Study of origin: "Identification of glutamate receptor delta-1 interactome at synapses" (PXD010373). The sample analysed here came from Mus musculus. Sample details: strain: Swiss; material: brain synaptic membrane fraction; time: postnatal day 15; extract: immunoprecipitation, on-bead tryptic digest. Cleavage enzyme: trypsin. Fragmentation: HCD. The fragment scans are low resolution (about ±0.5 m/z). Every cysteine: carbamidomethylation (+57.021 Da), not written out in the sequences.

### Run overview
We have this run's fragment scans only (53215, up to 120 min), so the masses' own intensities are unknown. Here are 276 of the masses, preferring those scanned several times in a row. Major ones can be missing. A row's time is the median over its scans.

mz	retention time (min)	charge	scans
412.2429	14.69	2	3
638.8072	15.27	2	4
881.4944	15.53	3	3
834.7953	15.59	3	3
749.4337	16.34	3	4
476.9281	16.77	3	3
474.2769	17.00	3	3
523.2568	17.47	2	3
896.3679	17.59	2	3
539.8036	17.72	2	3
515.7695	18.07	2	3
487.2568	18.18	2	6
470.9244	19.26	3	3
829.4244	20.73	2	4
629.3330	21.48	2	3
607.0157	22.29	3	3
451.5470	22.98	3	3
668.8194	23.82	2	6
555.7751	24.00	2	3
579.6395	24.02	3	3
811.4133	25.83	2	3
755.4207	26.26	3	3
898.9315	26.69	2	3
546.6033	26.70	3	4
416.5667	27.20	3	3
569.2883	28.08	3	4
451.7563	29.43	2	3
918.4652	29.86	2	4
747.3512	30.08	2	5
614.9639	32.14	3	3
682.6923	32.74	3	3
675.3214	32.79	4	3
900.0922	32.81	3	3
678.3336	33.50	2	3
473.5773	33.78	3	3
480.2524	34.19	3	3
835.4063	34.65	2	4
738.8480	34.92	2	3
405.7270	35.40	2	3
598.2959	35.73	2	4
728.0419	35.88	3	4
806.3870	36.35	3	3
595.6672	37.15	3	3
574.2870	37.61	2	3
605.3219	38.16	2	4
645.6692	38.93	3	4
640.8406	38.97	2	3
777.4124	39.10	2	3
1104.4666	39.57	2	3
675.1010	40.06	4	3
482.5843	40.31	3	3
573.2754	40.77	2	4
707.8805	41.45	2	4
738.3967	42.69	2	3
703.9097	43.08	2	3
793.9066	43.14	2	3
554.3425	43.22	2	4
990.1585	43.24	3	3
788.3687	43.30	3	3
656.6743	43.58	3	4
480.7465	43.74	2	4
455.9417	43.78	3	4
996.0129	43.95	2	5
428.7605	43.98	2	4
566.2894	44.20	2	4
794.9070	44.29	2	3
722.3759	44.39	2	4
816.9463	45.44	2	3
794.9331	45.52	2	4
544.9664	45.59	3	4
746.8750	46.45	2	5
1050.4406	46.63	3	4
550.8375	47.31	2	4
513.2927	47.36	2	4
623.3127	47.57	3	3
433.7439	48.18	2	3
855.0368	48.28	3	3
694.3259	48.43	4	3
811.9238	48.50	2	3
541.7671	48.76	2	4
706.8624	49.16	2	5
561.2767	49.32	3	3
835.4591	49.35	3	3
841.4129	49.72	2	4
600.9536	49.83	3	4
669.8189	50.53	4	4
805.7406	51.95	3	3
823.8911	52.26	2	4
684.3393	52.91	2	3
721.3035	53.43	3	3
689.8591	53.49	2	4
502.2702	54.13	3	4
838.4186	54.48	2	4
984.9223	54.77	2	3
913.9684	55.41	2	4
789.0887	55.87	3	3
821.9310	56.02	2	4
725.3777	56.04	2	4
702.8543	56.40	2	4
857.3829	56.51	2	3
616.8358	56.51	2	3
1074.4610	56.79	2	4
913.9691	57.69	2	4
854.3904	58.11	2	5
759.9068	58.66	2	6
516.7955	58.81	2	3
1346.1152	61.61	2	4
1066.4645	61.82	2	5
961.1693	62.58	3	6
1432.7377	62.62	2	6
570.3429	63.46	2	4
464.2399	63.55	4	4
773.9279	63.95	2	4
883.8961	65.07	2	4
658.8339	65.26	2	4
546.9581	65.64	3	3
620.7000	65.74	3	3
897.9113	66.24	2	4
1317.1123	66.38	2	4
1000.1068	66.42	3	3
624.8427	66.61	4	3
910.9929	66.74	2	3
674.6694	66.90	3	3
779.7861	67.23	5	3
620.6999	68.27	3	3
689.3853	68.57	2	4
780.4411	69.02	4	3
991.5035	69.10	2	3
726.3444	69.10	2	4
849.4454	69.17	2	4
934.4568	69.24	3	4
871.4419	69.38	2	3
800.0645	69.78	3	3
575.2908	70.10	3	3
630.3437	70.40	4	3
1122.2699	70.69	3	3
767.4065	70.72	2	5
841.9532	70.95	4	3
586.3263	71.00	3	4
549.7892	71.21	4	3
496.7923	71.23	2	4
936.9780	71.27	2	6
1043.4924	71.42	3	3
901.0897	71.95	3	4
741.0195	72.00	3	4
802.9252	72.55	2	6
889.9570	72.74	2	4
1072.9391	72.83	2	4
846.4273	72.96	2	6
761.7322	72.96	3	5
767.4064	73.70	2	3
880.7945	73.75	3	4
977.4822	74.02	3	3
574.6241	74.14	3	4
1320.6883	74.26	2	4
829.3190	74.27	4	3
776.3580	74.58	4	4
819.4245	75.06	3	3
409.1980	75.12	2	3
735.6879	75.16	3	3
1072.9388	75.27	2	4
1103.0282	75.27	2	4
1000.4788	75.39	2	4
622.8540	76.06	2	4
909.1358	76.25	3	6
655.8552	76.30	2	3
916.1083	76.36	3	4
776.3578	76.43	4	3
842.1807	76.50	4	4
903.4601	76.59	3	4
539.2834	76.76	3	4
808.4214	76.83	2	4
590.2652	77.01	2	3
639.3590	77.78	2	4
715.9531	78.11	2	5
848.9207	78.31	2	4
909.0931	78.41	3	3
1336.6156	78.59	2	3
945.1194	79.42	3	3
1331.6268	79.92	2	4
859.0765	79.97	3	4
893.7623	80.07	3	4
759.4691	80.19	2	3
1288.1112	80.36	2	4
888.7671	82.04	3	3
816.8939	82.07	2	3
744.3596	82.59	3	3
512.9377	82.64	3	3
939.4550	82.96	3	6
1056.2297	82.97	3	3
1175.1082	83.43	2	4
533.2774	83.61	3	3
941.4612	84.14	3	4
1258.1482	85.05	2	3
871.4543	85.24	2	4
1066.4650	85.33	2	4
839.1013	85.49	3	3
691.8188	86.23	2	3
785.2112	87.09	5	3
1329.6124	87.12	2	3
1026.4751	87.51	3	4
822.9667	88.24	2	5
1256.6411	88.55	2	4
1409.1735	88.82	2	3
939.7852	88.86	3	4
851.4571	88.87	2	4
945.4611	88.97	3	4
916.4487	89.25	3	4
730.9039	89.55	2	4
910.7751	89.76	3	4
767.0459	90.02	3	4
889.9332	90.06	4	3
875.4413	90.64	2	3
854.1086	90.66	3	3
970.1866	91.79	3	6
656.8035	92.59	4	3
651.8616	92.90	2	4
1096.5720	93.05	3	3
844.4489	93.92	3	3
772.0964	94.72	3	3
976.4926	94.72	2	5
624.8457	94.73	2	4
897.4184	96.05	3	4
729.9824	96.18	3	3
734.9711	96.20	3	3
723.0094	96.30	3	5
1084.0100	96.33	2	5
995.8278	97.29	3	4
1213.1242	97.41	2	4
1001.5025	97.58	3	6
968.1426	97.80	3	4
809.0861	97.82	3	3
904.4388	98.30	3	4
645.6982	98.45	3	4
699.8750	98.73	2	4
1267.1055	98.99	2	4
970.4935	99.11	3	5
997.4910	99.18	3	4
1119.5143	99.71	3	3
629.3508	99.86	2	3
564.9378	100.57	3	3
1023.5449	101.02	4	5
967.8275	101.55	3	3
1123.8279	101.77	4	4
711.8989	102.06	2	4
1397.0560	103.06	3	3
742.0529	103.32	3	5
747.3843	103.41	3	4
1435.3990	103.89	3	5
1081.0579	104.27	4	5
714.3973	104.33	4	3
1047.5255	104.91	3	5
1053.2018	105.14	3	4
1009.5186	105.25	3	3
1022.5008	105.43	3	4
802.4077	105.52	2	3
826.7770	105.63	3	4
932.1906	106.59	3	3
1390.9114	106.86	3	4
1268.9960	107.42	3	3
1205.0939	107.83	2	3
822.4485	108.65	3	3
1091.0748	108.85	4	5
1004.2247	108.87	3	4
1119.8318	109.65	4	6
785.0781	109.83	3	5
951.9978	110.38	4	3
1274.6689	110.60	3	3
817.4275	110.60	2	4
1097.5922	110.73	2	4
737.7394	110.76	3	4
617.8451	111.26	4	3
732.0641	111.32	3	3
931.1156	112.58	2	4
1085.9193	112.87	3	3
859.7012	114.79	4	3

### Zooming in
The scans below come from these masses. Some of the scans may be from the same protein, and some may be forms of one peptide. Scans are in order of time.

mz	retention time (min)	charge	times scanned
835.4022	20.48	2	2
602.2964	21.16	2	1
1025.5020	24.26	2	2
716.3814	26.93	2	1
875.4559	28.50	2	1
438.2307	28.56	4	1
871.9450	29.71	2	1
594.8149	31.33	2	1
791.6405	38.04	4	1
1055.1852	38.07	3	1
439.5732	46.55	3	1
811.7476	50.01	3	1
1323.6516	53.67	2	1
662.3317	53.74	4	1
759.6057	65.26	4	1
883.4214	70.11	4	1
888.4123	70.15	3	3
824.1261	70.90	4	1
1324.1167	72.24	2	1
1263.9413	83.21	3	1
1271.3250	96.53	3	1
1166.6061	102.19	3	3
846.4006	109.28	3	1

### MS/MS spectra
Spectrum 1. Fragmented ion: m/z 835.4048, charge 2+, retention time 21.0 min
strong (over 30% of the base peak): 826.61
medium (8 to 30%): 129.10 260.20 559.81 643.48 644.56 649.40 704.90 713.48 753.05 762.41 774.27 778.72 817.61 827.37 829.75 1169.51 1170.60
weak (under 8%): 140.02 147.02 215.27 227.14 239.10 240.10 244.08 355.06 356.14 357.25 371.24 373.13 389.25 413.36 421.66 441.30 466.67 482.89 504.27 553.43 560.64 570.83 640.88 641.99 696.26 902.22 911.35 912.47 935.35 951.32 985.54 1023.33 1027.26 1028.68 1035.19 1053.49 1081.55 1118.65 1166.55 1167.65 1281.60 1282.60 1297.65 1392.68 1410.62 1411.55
Annotated peaks:
- 129.10: y1-H2O
- 147.02: y1
- 227.14: b2-H2O
- 260.20: y2
- 355.06: b3-H2O
- 371.24: y3-H2O
- 373.13: b3
- 389.25: y3
- 504.27: y4
- 649.40: y11^2
- 713.48: y12^2
- 826.61: p-H2O^2
- 935.35: b8-NH3
- 1053.49: b9
- 1166.55: b10
- 1167.65: b10 13C
- 1169.51: y10
- 1170.60: y10 13C
- 1281.60: b11
- 1282.60: b11 13C
- 1297.65: y11
- 1392.68: b12-H2O
- 1410.62: b12
- 1411.55: b12 13C
Best hit: EDQKGQEHTIDELK
Confidence: 99%
Protein: Microtubule-associated protein 2 (Map2, P20357)

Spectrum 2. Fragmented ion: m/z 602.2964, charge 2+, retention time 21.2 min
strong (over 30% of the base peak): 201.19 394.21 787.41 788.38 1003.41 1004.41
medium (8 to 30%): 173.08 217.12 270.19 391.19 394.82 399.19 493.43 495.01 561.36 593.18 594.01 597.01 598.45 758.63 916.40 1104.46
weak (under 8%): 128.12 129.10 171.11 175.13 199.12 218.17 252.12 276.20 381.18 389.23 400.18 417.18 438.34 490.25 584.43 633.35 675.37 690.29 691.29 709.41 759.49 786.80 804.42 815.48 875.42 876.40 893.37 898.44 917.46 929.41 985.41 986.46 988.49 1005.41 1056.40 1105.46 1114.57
Annotated peaks:
- 173.08: a2
- 175.13: y1
- 201.19: b2
- 270.19: b3-H2O
- 389.23: a4
- 391.19: y3
- 394.21: y7^2
- 399.19: b4-H2O
- 417.18: b4
- 490.25: y4
- 493.43: y9-H2O^2
- 561.36: y5
- 593.18: p-H2O^2
- 690.29: y6
- 691.29: y6 13C
- 787.41: y7
- 788.38: y7 13C
- 898.44: y8-H2O
- 916.40: y8
- 917.46: y8 13C
- 985.41: y9-H2O
- 1003.41: y9
- 1004.41: y9 13C
- 1104.46: y10
- 1105.46: y10 13C
Best hit: VTSEPEAVSER
Confidence: 99%
Protein: Microtubule-associated protein 2 (Map2, P20357)

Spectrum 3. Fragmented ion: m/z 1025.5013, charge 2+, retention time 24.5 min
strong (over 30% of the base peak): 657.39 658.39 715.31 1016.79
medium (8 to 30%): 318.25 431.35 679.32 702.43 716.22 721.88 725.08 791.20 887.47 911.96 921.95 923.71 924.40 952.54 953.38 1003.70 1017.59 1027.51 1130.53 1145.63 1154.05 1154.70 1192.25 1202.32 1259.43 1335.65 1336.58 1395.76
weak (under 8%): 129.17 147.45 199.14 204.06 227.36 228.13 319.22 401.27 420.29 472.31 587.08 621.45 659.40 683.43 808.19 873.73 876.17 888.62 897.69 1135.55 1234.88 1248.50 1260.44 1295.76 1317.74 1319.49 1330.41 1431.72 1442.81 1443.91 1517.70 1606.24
Annotated peaks:
- 129.17: y1-H2O
- 228.13: b2
- 420.29: y4
- 472.31: b4
- 621.45: y12-H2O^2
- 702.43: b6-H2O
- 715.31: y7
- 716.22: y7 13C
- 791.20: b7
- 911.96: y17^2
- 952.54: b18^2
- 1016.79: p-H2O^2
- 1130.53: y11
- 1248.50: b11
- 1259.43: y12
- 1260.44: y12 13C
- 1317.74: b12-H2O
- 1330.41: y13
- 1335.65: b12
- 1336.58: b12 13C
- 1431.72: y14
Best hit: VKDEFTAEKEASPPTSADK
Confidence: 99%
Protein: Microtubule-associated protein 2 (Map2, P20357)

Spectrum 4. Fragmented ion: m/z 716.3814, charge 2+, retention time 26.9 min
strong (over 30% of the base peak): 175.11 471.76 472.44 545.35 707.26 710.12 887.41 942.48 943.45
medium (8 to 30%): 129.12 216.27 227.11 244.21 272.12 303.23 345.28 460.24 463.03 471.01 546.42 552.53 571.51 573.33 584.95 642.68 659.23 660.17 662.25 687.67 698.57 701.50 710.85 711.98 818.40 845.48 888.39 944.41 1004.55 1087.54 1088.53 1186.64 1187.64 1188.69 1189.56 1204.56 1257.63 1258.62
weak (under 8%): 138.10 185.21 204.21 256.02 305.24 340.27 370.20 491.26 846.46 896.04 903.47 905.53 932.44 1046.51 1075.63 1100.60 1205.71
Annotated peaks:
- 175.11: y1
- 216.27: a2
- 227.11: b2-NH3
- 244.21: b2
- 340.27: b3-NH3
- 345.28: y3
- 545.35: y5
- 546.42: y5 13C
- 701.50: b7
- 707.26: p-H2O^2
- 818.40: y8
- 887.41: b9
- 888.39: b9 13C
- 1004.55: y10
- 1075.63: y11
- 1087.54: b11
- 1088.53: b11 13C
- 1186.64: b12
- 1188.69: y12
- 1189.56: y12 13C
- 1257.63: b13
- 1258.62: b13 13C
Best hit: SRLASVSADAEVAR
Confidence: 99%
Protein: Microtubule-associated protein 2 (Map2, P20357)

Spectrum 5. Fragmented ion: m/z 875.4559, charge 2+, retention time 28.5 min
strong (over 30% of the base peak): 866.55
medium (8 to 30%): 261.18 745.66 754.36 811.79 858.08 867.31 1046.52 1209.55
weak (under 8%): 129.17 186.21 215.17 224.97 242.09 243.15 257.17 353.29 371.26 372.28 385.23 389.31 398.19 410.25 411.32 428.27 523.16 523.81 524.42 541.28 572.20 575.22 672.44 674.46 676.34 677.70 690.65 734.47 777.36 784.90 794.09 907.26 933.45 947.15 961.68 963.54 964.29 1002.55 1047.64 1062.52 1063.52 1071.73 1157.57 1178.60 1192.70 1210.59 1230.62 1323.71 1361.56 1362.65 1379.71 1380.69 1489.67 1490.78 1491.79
Annotated peaks:
- 129.17: y1-H2O
- 215.17: a2
- 261.18: y2
- 353.29: b3-H2O
- 389.31: y3
- 410.25: b4-H2O
- 428.27: b4
- 541.28: b5
- 575.22: y5
- 676.34: y6
- 745.66: b13^2 or y13-H2O^2
- 754.36: y13^2
- 866.55: p-H2O^2
- 933.45: y8
- 1046.52: a9
- 1062.52: y9
- 1063.52: y9 13C
- 1157.57: b10-H2O
- 1209.55: y10
- 1210.59: y10 13C
- 1361.56: b12
- 1379.71: y12
- 1380.69: y12 13C
Best hit: EIQGLFEEKTADKNK
Confidence: 99%
Protein: Microtubule-associated protein 2 (Map2, P20357)

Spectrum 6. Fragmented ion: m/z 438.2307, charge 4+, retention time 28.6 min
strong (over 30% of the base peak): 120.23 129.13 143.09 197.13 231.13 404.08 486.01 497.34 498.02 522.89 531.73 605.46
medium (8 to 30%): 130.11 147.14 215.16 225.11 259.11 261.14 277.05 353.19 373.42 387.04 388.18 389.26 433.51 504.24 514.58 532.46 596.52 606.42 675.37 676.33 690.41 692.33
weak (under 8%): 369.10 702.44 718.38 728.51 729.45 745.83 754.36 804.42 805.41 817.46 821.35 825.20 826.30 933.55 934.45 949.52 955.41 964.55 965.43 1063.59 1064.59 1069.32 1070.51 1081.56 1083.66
The same neutral mass as scan 5, in a different charge state and at about the same time. The peaks in common include that scan's y2, y3, y6, y8 and y13^2.
Annotated peaks:
- 120.23: immonium F
- 129.13: y1-H2O
- 147.14: y1
- 215.16: a2
- 225.11: b2-H2O
- 261.14: y2
- 353.19: b3-H2O
- 389.26: y3
- 404.08: y10^3
- 504.24: y4
- 531.73: y9^2
- 596.52: y10-H2O^2
- 605.46: y10^2
- 676.33: y6
- 690.41: y12^2
- 754.36: y13^2
- 804.42: y7
- 817.46: b7
- 933.55: y8
Best hit: EIQGLFEEKTADKNK
Confidence: 99%
Protein: Microtubule-associated protein 2 (Map2, P20357)

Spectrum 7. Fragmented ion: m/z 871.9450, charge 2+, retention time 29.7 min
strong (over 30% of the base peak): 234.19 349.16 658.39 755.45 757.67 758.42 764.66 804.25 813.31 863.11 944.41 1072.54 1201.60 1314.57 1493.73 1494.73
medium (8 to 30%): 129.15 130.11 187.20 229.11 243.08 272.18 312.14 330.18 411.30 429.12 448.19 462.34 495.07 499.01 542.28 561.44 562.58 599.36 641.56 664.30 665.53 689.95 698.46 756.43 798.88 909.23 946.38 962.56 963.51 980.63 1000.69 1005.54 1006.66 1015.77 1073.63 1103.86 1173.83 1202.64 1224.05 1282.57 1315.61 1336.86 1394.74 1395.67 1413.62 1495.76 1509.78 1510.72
Annotated peaks:
- 129.15: y1-H2O
- 229.11: b2
- 234.19: y2
- 312.14: b3-H2O
- 330.18: b3
- 349.16: y3
- 411.30: b4-H2O
- 429.12: b4 or y7^2
- 462.34: y4
- 542.28: b5
- 599.36: y5
- 641.56: b11^2
- 755.45: b13^2
- 798.88: b14^2
- 863.11: p-H2O^2
- 944.41: y8
- 1072.54: y9
- 1073.63: y9 13C
- 1201.60: y10
- 1202.64: y10 13C
- 1314.57: y11
- 1315.61: y11 13C
- 1394.74: b12
- 1413.62: y12
- 1509.78: b13
- 1510.72: b13 13C
Best hit: LDTVLEKSEEHIDSK
Confidence: 99%
Protein: Microtubule-associated protein 2 (Map2, P20357)

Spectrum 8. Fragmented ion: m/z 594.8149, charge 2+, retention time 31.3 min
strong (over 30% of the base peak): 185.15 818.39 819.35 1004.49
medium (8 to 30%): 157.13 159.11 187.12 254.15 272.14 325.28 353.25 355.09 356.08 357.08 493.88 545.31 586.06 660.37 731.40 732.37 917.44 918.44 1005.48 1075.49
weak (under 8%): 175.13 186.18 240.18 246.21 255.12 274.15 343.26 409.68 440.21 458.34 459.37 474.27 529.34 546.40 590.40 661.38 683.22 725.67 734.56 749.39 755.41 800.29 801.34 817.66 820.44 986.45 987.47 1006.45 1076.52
Relative to scan 4, the neutral mass is about 243.13 Da lighter. The peaks in common include scan 4's y1, y5, y8, y10 and y11. Moved by the same mass: that scan's b7 to 458.34 (b5 here).
Annotated peaks:
- 157.13: a2 or y1-H2O
- 175.13: y1
- 185.15: b2
- 246.21: y2
- 254.15: b3-H2O
- 272.14: b3
- 343.26: a4
- 353.25: b4-H2O
- 409.68: y8^2
- 440.21: b5-H2O
- 458.34: b5
- 474.27: y4
- 493.88: y10-H2O^2
- 529.34: b6
- 545.31: y5
- 546.40: y5 13C
- 586.06: p-H2O^2
- 660.37: y6
- 661.38: y6 13C
- 731.40: y7
- 732.37: y7 13C
- 800.29: y8-H2O
- 818.39: y8
- 819.35: y8 13C
- 917.44: y9
- 918.44: y9 13C
- 986.45: y10-H2O
- 1004.49: y10
- 1005.48: y10 13C
- 1075.49: y11
- 1076.52: y11 13C
Best hit: LASVSADAEVAR
Confidence: 99%
Protein: Microtubule-associated protein 2 (Map2, P20357)

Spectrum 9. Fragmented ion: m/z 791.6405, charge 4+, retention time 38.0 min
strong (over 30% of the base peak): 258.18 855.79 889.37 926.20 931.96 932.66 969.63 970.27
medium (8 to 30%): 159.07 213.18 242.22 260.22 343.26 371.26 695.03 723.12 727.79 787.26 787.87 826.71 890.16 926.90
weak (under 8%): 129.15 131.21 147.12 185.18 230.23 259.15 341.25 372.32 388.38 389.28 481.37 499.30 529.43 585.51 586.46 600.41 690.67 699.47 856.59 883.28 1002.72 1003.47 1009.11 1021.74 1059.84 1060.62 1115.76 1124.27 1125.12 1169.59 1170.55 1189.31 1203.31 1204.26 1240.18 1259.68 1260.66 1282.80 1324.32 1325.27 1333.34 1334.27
Compared with scan 1, the neutral mass is about 1493.74 Da heavier. Recurring here: that scan's y1, y2, y3 and y10.
Annotated peaks:
- 129.15: y1-H2O
- 147.12: y1
- 159.07: b2
- 230.23: a3
- 242.22: y2-H2O
- 258.18: b3
- 260.22: y2
- 343.26: a4
- 371.26: b4
- 389.28: y3
- 499.30: b5
- 585.51: y10^2
- 727.79: b20^3
- 787.26: p-H2O^4
- 826.71: y21^3 or y14-H2O^2
- 855.79: y22^3
- 889.37: y23^3
- 931.96: y24^3
- 969.63: y25^3
- 1124.27: y19^2
- 1169.59: y10
- 1170.55: y10 13C
- 1282.80: y22^2
- 1324.32: y23-H2O^2
- 1333.34: y23^2
Best hit: TGVIQTSTEQSFSKEDQKGQEHTIDELK
Confidence: 99%
Protein: Microtubule-associated protein 2 (Map2, P20357)

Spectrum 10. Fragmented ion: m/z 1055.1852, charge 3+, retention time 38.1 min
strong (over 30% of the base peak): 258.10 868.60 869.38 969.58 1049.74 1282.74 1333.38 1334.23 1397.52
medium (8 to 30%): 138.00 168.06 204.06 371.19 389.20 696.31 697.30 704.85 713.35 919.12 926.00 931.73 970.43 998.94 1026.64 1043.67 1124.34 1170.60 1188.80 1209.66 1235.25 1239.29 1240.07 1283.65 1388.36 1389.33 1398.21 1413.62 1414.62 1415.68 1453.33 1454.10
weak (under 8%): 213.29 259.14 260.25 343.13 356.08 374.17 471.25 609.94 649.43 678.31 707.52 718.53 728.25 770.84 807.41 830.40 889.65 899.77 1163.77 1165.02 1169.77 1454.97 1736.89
Same neutral mass as scan 9, at another charge and at about the same time. The peaks in common include that scan's y2, y3, y10, y19^2, y22^2, y23^2, y24^3 and y25^3.
Annotated peaks:
- 258.10: b3
- 260.25: y2
- 371.19: b4
- 389.20: y3
- 471.25: a5
- 649.43: y11^2
- 678.31: y17^3
- 713.35: y12^2
- 718.53: y6
- 770.84: y13^2
- 899.77: y15^2
- 926.00: b25^3 or y24-H2O^3
- 931.73: y24^3
- 969.58: y25^3
- 1026.64: b19^2
- 1124.34: y19^2
- 1169.77: y10
- 1188.80: y20^2
- 1239.29: y21^2
- 1282.74: y22^2
- 1333.38: y23^2
- 1388.36: b25^2 or y24-H2O^2
- 1397.52: y24^2
Best hit: TGVIQTSTEQSFSKEDQKGQEHTIDELK
Confidence: 99%
Protein: Microtubule-associated protein 2 (Map2, P20357)

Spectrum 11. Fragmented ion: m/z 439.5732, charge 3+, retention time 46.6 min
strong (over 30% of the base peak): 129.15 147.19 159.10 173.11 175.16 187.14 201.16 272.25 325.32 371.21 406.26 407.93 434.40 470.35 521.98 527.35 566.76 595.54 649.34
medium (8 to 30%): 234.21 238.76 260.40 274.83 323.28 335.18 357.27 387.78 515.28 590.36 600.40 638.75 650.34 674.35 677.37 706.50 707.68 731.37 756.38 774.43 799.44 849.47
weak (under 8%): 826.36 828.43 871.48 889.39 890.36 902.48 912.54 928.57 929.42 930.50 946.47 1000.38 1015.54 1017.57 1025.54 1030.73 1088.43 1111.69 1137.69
Annotated peaks:
- 129.15: y1-H2O
- 147.19: y1
- 159.10: a2
- 187.14: b2
- 234.21: y2
- 260.40: y5^2
- 272.25: a3
- 335.18: y3
- 387.78: y8^2
- 406.26: y4
- 515.28: a5
- 590.36: y6
- 600.40: y12-H2O^2
- 677.37: y7
- 756.38: y8-H2O
- 774.43: y8
- 871.48: y9-H2O
- 889.39: y9
- 1000.38: y10-NH3
- 1017.57: y10
Best hit: VSLQDPSALATSK
Confidence: 99%
Protein: Microtubule-associated protein 2 (Map2, P20357)

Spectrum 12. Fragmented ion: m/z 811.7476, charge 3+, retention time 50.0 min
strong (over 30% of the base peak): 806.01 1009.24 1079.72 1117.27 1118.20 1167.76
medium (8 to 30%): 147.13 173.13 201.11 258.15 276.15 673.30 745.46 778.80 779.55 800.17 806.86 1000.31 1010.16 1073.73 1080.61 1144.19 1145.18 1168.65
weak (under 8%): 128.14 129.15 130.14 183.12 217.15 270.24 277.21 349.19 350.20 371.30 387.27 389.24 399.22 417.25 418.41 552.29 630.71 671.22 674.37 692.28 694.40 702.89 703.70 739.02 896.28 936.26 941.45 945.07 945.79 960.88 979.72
Relative to scan 2, this peptide measures about 1229.64 Da heavier. Recurring here: that scan's b2 and b4. Moved by the same mass, divided by the ion's charge: that scan's y7^2 to 1009.24 (y17^2 here).
Annotated peaks:
- 129.15: y1-H2O
- 147.13: y1
- 173.13: a2
- 183.12: b2-H2O
- 201.11: b2
- 258.15: y2-H2O
- 270.24: b3-H2O
- 276.15: y2
- 387.27: y3-H2O
- 389.24: a4
- 399.22: b4-H2O
- 417.25: b4
- 418.41: b4 13C
- 552.29: y4
- 673.30: y17^3
- 702.89: y11^2
- 745.46: y19^3
- 778.80: y20^3
- 806.01: p-H2O^3
- 896.28: y15^2
- 941.45: b17^2
- 960.88: y16^2
- 1009.24: y17^2
- 1073.73: y18^2
- 1079.72: b19^2
- 1117.27: y19^2
- 1144.19: b20^2
- 1167.76: y20^2
Best hit: VTSEPEAVSERREIQGLFEEK
Confidence: 99%
Protein: Microtubule-associated protein 2 (Map2, P20357)

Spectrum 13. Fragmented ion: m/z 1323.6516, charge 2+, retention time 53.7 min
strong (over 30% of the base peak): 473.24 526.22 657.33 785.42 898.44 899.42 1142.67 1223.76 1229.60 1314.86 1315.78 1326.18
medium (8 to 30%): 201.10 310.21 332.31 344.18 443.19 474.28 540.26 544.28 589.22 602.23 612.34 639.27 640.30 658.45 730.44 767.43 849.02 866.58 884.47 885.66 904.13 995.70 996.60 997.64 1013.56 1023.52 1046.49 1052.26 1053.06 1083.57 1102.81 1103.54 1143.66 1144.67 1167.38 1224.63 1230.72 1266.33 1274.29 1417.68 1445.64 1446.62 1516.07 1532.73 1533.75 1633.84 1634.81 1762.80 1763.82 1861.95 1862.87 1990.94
Annotated peaks:
- 201.10: b2
- 310.21: y2
- 443.19: b5
- 473.24: y3
- 474.28: y3 13C
- 526.22: b6-H2O
- 544.28: b6
- 602.23: y4
- 639.27: b7-H2O
- 657.33: b7
- 658.45: b7 13C
- 730.44: y5
- 767.43: b8-H2O
- 785.42: b8
- 866.58: b9-H2O
- 884.47: b9
- 885.66: b9 13C
- 898.44: y7
- 899.42: y7 13C
- 995.70: y17^2
- 1013.56: b10
- 1052.26: y18^2
- 1102.81: y19^2
- 1142.67: y9
- 1143.66: y9 13C
- 1223.76: y22^2
- 1229.60: y10
- 1230.72: y10 13C
- 1274.29: y23^2
- 1314.86: p-H2O^2
- 1417.68: b14
- 1445.64: y12
- 1446.62: y12 13C
- 1532.73: y13
- 1533.75: y13 13C
- 1633.84: y14
- 1762.80: y15
- 1763.82: y15 13C
- 1861.95: y16
Best hit: VTGGQTIQVETSSESPFPAKEYYK
Confidence: 99%
Protein: Microtubule-associated protein 2 (Map2, P20357)

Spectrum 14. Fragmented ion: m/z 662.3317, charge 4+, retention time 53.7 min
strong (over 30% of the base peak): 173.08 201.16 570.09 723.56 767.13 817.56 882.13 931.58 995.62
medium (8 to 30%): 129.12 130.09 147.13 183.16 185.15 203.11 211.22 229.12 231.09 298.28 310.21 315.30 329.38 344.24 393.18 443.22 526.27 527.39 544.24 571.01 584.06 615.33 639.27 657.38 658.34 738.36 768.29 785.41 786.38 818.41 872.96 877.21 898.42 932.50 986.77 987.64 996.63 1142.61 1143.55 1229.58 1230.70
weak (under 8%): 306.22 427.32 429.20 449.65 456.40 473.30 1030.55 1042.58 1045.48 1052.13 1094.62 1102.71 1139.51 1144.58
Same neutral mass as scan 13, at another charge and at about the same time. The peaks in common include that scan's y2, y3, y7, y9, y10, y17^2, y18^2 and y19^2.
Annotated peaks:
- 129.12: y1-H2O
- 147.13: y1
- 173.08: a2
- 183.16: b2-H2O
- 201.16: b2
- 310.21: y2
- 315.30: b4
- 329.38: b7^2
- 443.22: b5
- 449.65: y7^2
- 473.30: y3
- 526.27: b6-H2O
- 544.24: b6
- 615.33: y10^2 or y16-H2O^3
- 639.27: b7-H2O
- 657.38: b7
- 723.56: y12^2
- 767.13: y13^2
- 785.41: b8
- 786.38: b8 13C
- 817.56: y14^2
- 872.96: y15-H2O^2
- 882.13: y15^2
- 898.42: y7
- 931.58: y16^2
- 995.62: y17^2
- 1045.48: y8
- 1052.13: y18^2
- 1102.71: y19^2
- 1142.61: y9
- 1143.55: y9 13C
- 1229.58: y10
- 1230.70: y10 13C
Best hit: VTGGQTIQVETSSESPFPAKEYYK
Confidence: 99%
Protein: Microtubule-associated protein 2 (Map2, P20357)

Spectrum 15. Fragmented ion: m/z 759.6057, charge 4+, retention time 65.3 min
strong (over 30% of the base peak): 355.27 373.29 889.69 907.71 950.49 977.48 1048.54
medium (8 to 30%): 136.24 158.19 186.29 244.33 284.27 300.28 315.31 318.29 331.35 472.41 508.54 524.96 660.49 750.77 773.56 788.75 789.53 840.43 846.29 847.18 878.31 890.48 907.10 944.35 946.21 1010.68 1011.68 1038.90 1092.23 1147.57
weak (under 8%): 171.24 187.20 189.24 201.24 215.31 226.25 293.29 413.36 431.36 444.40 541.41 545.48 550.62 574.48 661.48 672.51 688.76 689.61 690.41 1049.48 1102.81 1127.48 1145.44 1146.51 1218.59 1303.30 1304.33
Annotated peaks:
- 136.24: immonium Y
- 171.24: b2-H2O
- 189.24: b2
- 226.25: y2-H2O
- 244.33: y2
- 300.28: b3-H2O
- 318.29: b3
- 331.35: y3
- 413.36: b4-H2O
- 431.36: b4
- 444.40: y4
- 545.48: y5
- 660.49: y6
- 661.48: y6 13C
- 672.51: b7-H2O
- 773.56: y7
- 788.75: y15^2
- 846.29: y16^2
- 889.69: y17^2
- 907.10: y25^3
- 946.21: y18^2
- 1010.68: y19^2
- 1092.23: y20^2
- 1127.48: b10-H2O
- 1145.44: b10
- 1146.51: b10 13C
- 1303.30: y24^2
Best hit: STELGSDYYELSDSRGSAQESLDTISPK
Confidence: 99%
Protein: Microtubule-associated protein 2 (Map2, P20357)

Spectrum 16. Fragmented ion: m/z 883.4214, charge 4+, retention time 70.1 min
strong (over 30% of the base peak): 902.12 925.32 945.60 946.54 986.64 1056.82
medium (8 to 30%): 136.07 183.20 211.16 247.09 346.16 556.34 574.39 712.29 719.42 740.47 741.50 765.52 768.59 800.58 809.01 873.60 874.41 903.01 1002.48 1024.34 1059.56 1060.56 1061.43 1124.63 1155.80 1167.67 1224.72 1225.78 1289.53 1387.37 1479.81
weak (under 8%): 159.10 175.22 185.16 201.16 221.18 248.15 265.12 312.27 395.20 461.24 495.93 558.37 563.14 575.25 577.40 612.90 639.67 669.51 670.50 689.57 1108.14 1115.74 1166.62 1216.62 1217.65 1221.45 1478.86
Annotated peaks:
- 136.07: immonium Y
- 175.22: y1
- 247.09: b2-H2O
- 265.12: b2
- 346.16: b3-H2O
- 461.24: b4
- 556.34: b5-H2O
- 558.37: y4
- 574.39: b5
- 740.47: b7-H2O
- 765.52: y13^2
- 809.01: y14^2
- 873.60: y15^2
- 902.12: y16^2
- 925.32: y25^3
- 945.60: y17^2
- 986.64: y27^3
- 1002.48: y18^2
- 1024.34: y28^3
- 1056.82: y29^3
- 1059.56: y19^2
- 1167.67: y21^2
- 1221.45: y10-NH3
- 1289.53: y23^2
- 1387.37: y25^2
Best hit: YTVPLPSPVQDSEN[Deamidated]LSGESGSFYEGTDDKVRR
Confidence: 75%
Alternative assignments: other (25%)
Protein: Microtubule-associated protein 2 (Map2, P20357), if the peptide is right

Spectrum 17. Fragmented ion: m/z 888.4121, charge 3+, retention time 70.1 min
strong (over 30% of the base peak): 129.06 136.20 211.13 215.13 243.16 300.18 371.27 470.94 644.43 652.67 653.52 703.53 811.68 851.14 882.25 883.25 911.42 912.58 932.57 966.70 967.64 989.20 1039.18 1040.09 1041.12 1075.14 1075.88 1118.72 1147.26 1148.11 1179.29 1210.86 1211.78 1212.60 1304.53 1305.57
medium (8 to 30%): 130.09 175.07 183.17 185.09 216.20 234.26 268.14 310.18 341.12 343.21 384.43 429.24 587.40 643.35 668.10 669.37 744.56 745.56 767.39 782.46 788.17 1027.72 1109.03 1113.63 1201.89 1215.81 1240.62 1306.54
Annotated peaks:
- 129.06: y1-H2O
- 136.20: immonium Y
- 215.13: a2
- 234.26: y2
- 243.16: b2
- 300.18: b3
- 343.21: a4
- 371.27: b4
- 653.52: y6
- 669.37: b8-H2O
- 782.46: b9-H2O
- 932.57: y16^2
- 989.20: y17^2
- 1075.14: y19^2
- 1113.63: b21^2
- 1118.72: y20^2
- 1147.26: y21^2
- 1215.81: b23^2
- 1304.53: y11
- 1305.57: y11 13C
Best hit: LEGAGSATIAEVEMPFYEDKSGM[Oxidation]SK
Confidence: 95%
Protein: Microtubule-associated protein 2 (Map2, P20357)

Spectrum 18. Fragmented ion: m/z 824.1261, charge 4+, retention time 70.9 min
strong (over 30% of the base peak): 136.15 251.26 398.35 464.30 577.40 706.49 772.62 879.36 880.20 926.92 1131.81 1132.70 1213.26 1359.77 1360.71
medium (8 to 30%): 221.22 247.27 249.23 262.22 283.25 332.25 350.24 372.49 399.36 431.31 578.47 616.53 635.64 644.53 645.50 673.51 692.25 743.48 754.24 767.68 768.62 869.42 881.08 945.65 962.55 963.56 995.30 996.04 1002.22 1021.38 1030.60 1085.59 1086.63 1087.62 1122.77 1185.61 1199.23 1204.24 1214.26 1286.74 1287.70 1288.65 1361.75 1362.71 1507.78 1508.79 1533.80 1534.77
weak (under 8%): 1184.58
Annotated peaks:
- 136.15: immonium Y
- 262.22: y2
- 283.25: a2
- 350.24: b6^2
- 464.30: y4
- 577.40: y5
- 578.47: y5 13C
- 706.49: y6
- 767.68: y13^2
- 869.42: y7
- 945.65: b16^2
- 995.30: y26^3
- 1002.22: b17^2
- 1030.60: b18^2
- 1122.77: b20-H2O^2
- 1131.81: b20^2
- 1184.58: b10
- 1204.24: b21-H2O^2
- 1213.26: b21^2
- 1287.70: a11
- 1507.78: b26-H2O^2
- 1533.80: y13
- 1534.77: y13 13C
Best hit: YFETSALKEDMTRSTELGSDYYELSDSR
Confidence: 90%
Protein: Microtubule-associated protein 2 (Map2, P20357)

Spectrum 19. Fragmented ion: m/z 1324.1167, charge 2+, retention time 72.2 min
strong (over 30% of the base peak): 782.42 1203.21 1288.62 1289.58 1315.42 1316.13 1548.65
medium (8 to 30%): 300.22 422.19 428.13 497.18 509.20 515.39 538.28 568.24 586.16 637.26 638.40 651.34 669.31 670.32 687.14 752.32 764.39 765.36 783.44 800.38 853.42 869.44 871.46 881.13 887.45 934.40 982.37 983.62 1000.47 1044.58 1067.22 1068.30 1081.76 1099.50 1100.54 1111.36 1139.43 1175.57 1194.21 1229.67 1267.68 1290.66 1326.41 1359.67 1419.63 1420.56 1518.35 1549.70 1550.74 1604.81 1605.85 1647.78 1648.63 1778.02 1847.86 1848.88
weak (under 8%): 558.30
Against scan 17, this peptide measures about 16.00 Da lighter. Recurring here: that scan's b3. Moved by the same mass, divided by the ion's charge: that scan's y6 to 637.26, y11 to 1288.62, y19^2 to 1067.22.
Annotated peaks:
- 300.22: b3
- 422.19: y4
- 428.13: b5
- 497.18: b6-H2O
- 509.20: y5
- 558.30: a7
- 568.24: b7-H2O
- 586.16: b7
- 637.26: y6
- 638.40: y6 13C
- 669.31: b8-H2O
- 670.32: b8-H2O 13C
- 752.32: y7
- 782.42: b9-H2O
- 783.44: b9-H2O 13C
- 800.38: b9
- 853.42: b10-H2O
- 871.46: b10
- 982.37: b11-H2O
- 1000.47: b11
- 1044.58: y9
- 1067.22: y19^2
- 1099.50: b12
- 1194.21: y23-H2O^2
- 1203.21: y23^2
- 1267.68: y24^2
- 1288.62: y11
- 1289.58: y11 13C
- 1315.42: p-H2O^2
- 1359.67: b14
- 1419.63: y12
- 1420.56: y12 13C
- 1548.65: y13
- 1549.70: y13 13C
- 1647.78: y14
- 1648.63: y14 13C
- 1847.86: y16
- 1848.88: y16 13C
Best hit: LEGAGSATIAEVEMPFYEDKSGMSK
Confidence: 99%
Protein: Microtubule-associated protein 2 (Map2, P20357)

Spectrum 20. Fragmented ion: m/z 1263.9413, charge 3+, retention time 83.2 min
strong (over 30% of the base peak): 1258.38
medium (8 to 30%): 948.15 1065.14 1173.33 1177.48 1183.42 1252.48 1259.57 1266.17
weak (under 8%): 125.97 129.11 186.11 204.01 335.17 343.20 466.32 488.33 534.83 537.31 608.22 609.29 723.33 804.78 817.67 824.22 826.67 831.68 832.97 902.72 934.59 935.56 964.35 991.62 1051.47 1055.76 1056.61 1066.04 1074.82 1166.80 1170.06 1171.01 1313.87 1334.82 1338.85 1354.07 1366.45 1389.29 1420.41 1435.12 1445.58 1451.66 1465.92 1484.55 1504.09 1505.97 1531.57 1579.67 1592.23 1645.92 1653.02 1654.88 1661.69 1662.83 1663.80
Annotated peaks:
- 129.11: y1-H2O
- 335.17: y3
- 466.32: y4
- 537.31: y5
- 608.22: y6
- 609.29: y6 13C
- 723.33: y7
- 824.22: y8
- 826.67: b14^2
- 948.15: b16^2
- 991.62: b17^2
- 1065.14: b18^2
- 1170.06: b20^2
- 1258.38: p-H2O^3
- 1334.82: b23^2
- 1451.66: y14
- 1661.69: y16
- 1662.83: b30^2
Best hit: EDQKGQEHTIDELKQDSFPISLEQAVTDAAMTSK
Confidence: 90%
Protein: Microtubule-associated protein 2 (Map2, P20357)

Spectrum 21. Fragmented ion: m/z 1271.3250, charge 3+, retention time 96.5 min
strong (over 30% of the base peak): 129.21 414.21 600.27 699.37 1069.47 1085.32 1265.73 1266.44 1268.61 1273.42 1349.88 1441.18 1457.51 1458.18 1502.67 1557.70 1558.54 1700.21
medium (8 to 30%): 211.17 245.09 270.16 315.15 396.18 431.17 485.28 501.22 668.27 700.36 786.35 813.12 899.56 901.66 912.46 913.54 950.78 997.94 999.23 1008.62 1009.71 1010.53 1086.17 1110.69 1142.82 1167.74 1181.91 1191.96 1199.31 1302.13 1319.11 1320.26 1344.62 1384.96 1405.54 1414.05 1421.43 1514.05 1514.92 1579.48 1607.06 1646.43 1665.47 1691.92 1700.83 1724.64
Annotated peaks:
- 129.21: y1-H2O
- 315.15: b3
- 396.18: b4-H2O
- 414.21: b4
- 485.28: b5
- 501.22: y5-H2O
- 600.27: b6
- 699.37: b7
- 700.36: b7 13C
- 786.35: b8
- 899.56: b9
- 950.78: y18^2
- 1009.71: y29^3
- 1069.47: b21^2
- 1085.32: y21^2
- 1265.73: p-H2O^3
- 1414.05: y27^2
- 1441.18: b28^2
- 1457.51: y28^2
- 1514.05: y29^2
- 1557.70: y30^2
- 1607.06: y31^2
- 1700.21: y33^2
Best hit: ADKVADVSISEVTTLLGNVHSPVVEGYVGENISGEVK
Confidence: 90%
Protein: Microtubule-associated protein 2 (Map2, P20357)

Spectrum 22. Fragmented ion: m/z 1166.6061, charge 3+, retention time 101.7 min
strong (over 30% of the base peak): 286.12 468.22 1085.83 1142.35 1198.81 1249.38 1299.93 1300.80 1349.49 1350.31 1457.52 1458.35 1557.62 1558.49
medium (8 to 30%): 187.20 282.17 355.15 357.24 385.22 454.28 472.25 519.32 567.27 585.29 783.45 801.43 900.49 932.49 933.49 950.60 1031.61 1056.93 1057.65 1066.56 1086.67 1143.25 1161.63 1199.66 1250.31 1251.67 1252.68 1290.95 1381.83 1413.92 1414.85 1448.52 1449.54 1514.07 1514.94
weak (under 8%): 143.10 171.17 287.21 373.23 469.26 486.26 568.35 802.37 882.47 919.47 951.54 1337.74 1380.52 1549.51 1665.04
Against scan 21, this peptide measures about 314.16 Da lighter. Shared peaks include that scan's y18^2, y27^2, y28^2, y29^2 and y30^2. Shifted by that mass: scan 21's b5 to 171.17 (b2 here), b6 to 286.12 (b3 here), b7 to 385.22 (b4 here), b8 to 472.25 (b5 here), b9 to 585.29 (b6 here).
Annotated peaks:
- 143.10: a2
- 171.17: b2
- 286.12: b3
- 357.24: y3-H2O or a4
- 385.22: b4
- 454.28: b5-H2O
- 472.25: b5
- 519.32: y5
- 567.27: b6-H2O
- 568.35: b6-H2O 13C
- 585.29: b6
- 783.45: b8-H2O
- 801.43: b8
- 802.37: b8 13C
- 900.49: b9
- 932.49: y9
- 933.49: y9 13C
- 950.60: y18^2
- 1031.61: y10
- 1056.93: y20^2
- 1085.83: y21^2
- 1142.35: y22^2
- 1198.81: y23^2
- 1249.38: y24^2
- 1251.67: y12
- 1252.68: y12 13C
- 1290.95: y25-H2O^2
- 1299.93: y25^2
- 1349.49: y26^2
- 1380.52: y13
- 1413.92: y27^2
- 1448.52: y28-H2O^2
- 1457.52: y28^2
- 1514.07: y29^2
- 1557.62: y30^2
Best hit: VADVSISEVTTLLGNVHSPVVEGYVGENISGEVK
Confidence: 99%
Protein: Microtubule-associated protein 2 (Map2, P20357)

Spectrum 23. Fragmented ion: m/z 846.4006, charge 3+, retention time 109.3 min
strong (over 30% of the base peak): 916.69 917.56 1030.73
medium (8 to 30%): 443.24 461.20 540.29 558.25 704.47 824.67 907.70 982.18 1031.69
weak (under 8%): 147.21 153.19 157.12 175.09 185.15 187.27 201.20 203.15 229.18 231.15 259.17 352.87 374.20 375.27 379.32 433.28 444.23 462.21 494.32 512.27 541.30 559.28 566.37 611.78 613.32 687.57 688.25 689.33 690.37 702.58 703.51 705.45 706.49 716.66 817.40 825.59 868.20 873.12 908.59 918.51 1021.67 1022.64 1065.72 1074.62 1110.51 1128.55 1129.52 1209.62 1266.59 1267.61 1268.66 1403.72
Annotated peaks:
- 259.17: b2-NH3
- 352.87: y6^2
- 374.20: b3-NH3
- 375.27: b3-NH3 13C
- 379.32: y3
- 461.20: b4-NH3
- 462.21: b4-NH3 13C
- 558.25: b5-NH3
- 559.28: b5-NH3 13C
- 688.25: b6-H2O
- 689.33: b6-NH3
- 690.37: b6-NH3 13C
- 702.58: y13^2
- 704.47: y6
- 705.45: y6 13C
- 817.40: y7
- 824.67: y15^2
- 868.20: y16^2
- 907.70: y17-H2O^2
- 916.69: y17^2
- 982.18: y18^2
- 1021.67: y19-H2O^2
- 1030.73: y19^2
- 1209.62: y11
- 1266.59: y12
- 1267.61: y12 13C
- 1403.72: y13
Best hit: QFDSPMPSPFHGGSFTLPLDTMK
Confidence: 99%
Protein: Microtubule-associated protein 2 (Map2, P20357)

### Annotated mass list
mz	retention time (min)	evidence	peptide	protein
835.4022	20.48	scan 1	EDQKGQEHTIDELK	Map2
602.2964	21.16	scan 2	VTSEPEAVSER	Map2
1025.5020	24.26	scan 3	VKDEFTAEKEASPPTSADK	Map2
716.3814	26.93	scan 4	SRLASVSADAEVAR	Map2
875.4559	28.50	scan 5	EIQGLFEEKTADKNK	Map2
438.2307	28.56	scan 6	EIQGLFEEKTADKNK	Map2
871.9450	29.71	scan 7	LDTVLEKSEEHIDSK	Map2
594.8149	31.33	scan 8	LASVSADAEVAR	Map2
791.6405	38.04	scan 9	TGVIQTSTEQSFSKEDQKGQEHTIDELK	Map2
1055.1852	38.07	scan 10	TGVIQTSTEQSFSKEDQKGQEHTIDELK	Map2
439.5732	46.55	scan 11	VSLQDPSALATSK	Map2
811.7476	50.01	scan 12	VTSEPEAVSERREIQGLFEEK	Map2
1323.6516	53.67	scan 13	VTGGQTIQVETSSESPFPAKEYYK	Map2
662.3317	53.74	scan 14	VTGGQTIQVETSSESPFPAKEYYK	Map2
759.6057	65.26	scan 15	STELGSDYYELSDSRGSAQESLDTISPK	Map2
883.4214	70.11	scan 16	YTVPLPSPVQDSEN[Deamidated]LSGESGSFYEGTDDKVRR (uncertain)	Map2, if the peptide is right
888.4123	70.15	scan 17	LEGAGSATIAEVEMPFYEDKSGM[Oxidation]SK	Map2
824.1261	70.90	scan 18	YFETSALKEDMTRSTELGSDYYELSDSR	Map2
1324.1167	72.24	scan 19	LEGAGSATIAEVEMPFYEDKSGMSK	Map2
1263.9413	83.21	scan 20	EDQKGQEHTIDELKQDSFPISLEQAVTDAAMTSK	Map2
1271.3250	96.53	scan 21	ADKVADVSISEVTTLLGNVHSPVVEGYVGENISGEVK	Map2
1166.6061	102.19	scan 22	VADVSISEVTTLLGNVHSPVVEGYVGENISGEVK	Map2
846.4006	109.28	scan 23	QFDSPMPSPFHGGSFTLPLDTMK	Map2

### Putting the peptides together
- Scans 1, 2, 3, 4, 5, 6, 7, 8, 9, 10, 11, 12, 13, 14, 15, 17, 18, 19, 20, 21, 22 and 23: 18 peptides of Microtubule-associated protein 2 (Map2, P20357). These scans cover residues 306-328, 350-362, 375-411, 466-513, 518-610, 776-799, 819-832, 927-945 and 962-976 of its 1828 residues. Scan 16 may belong here too.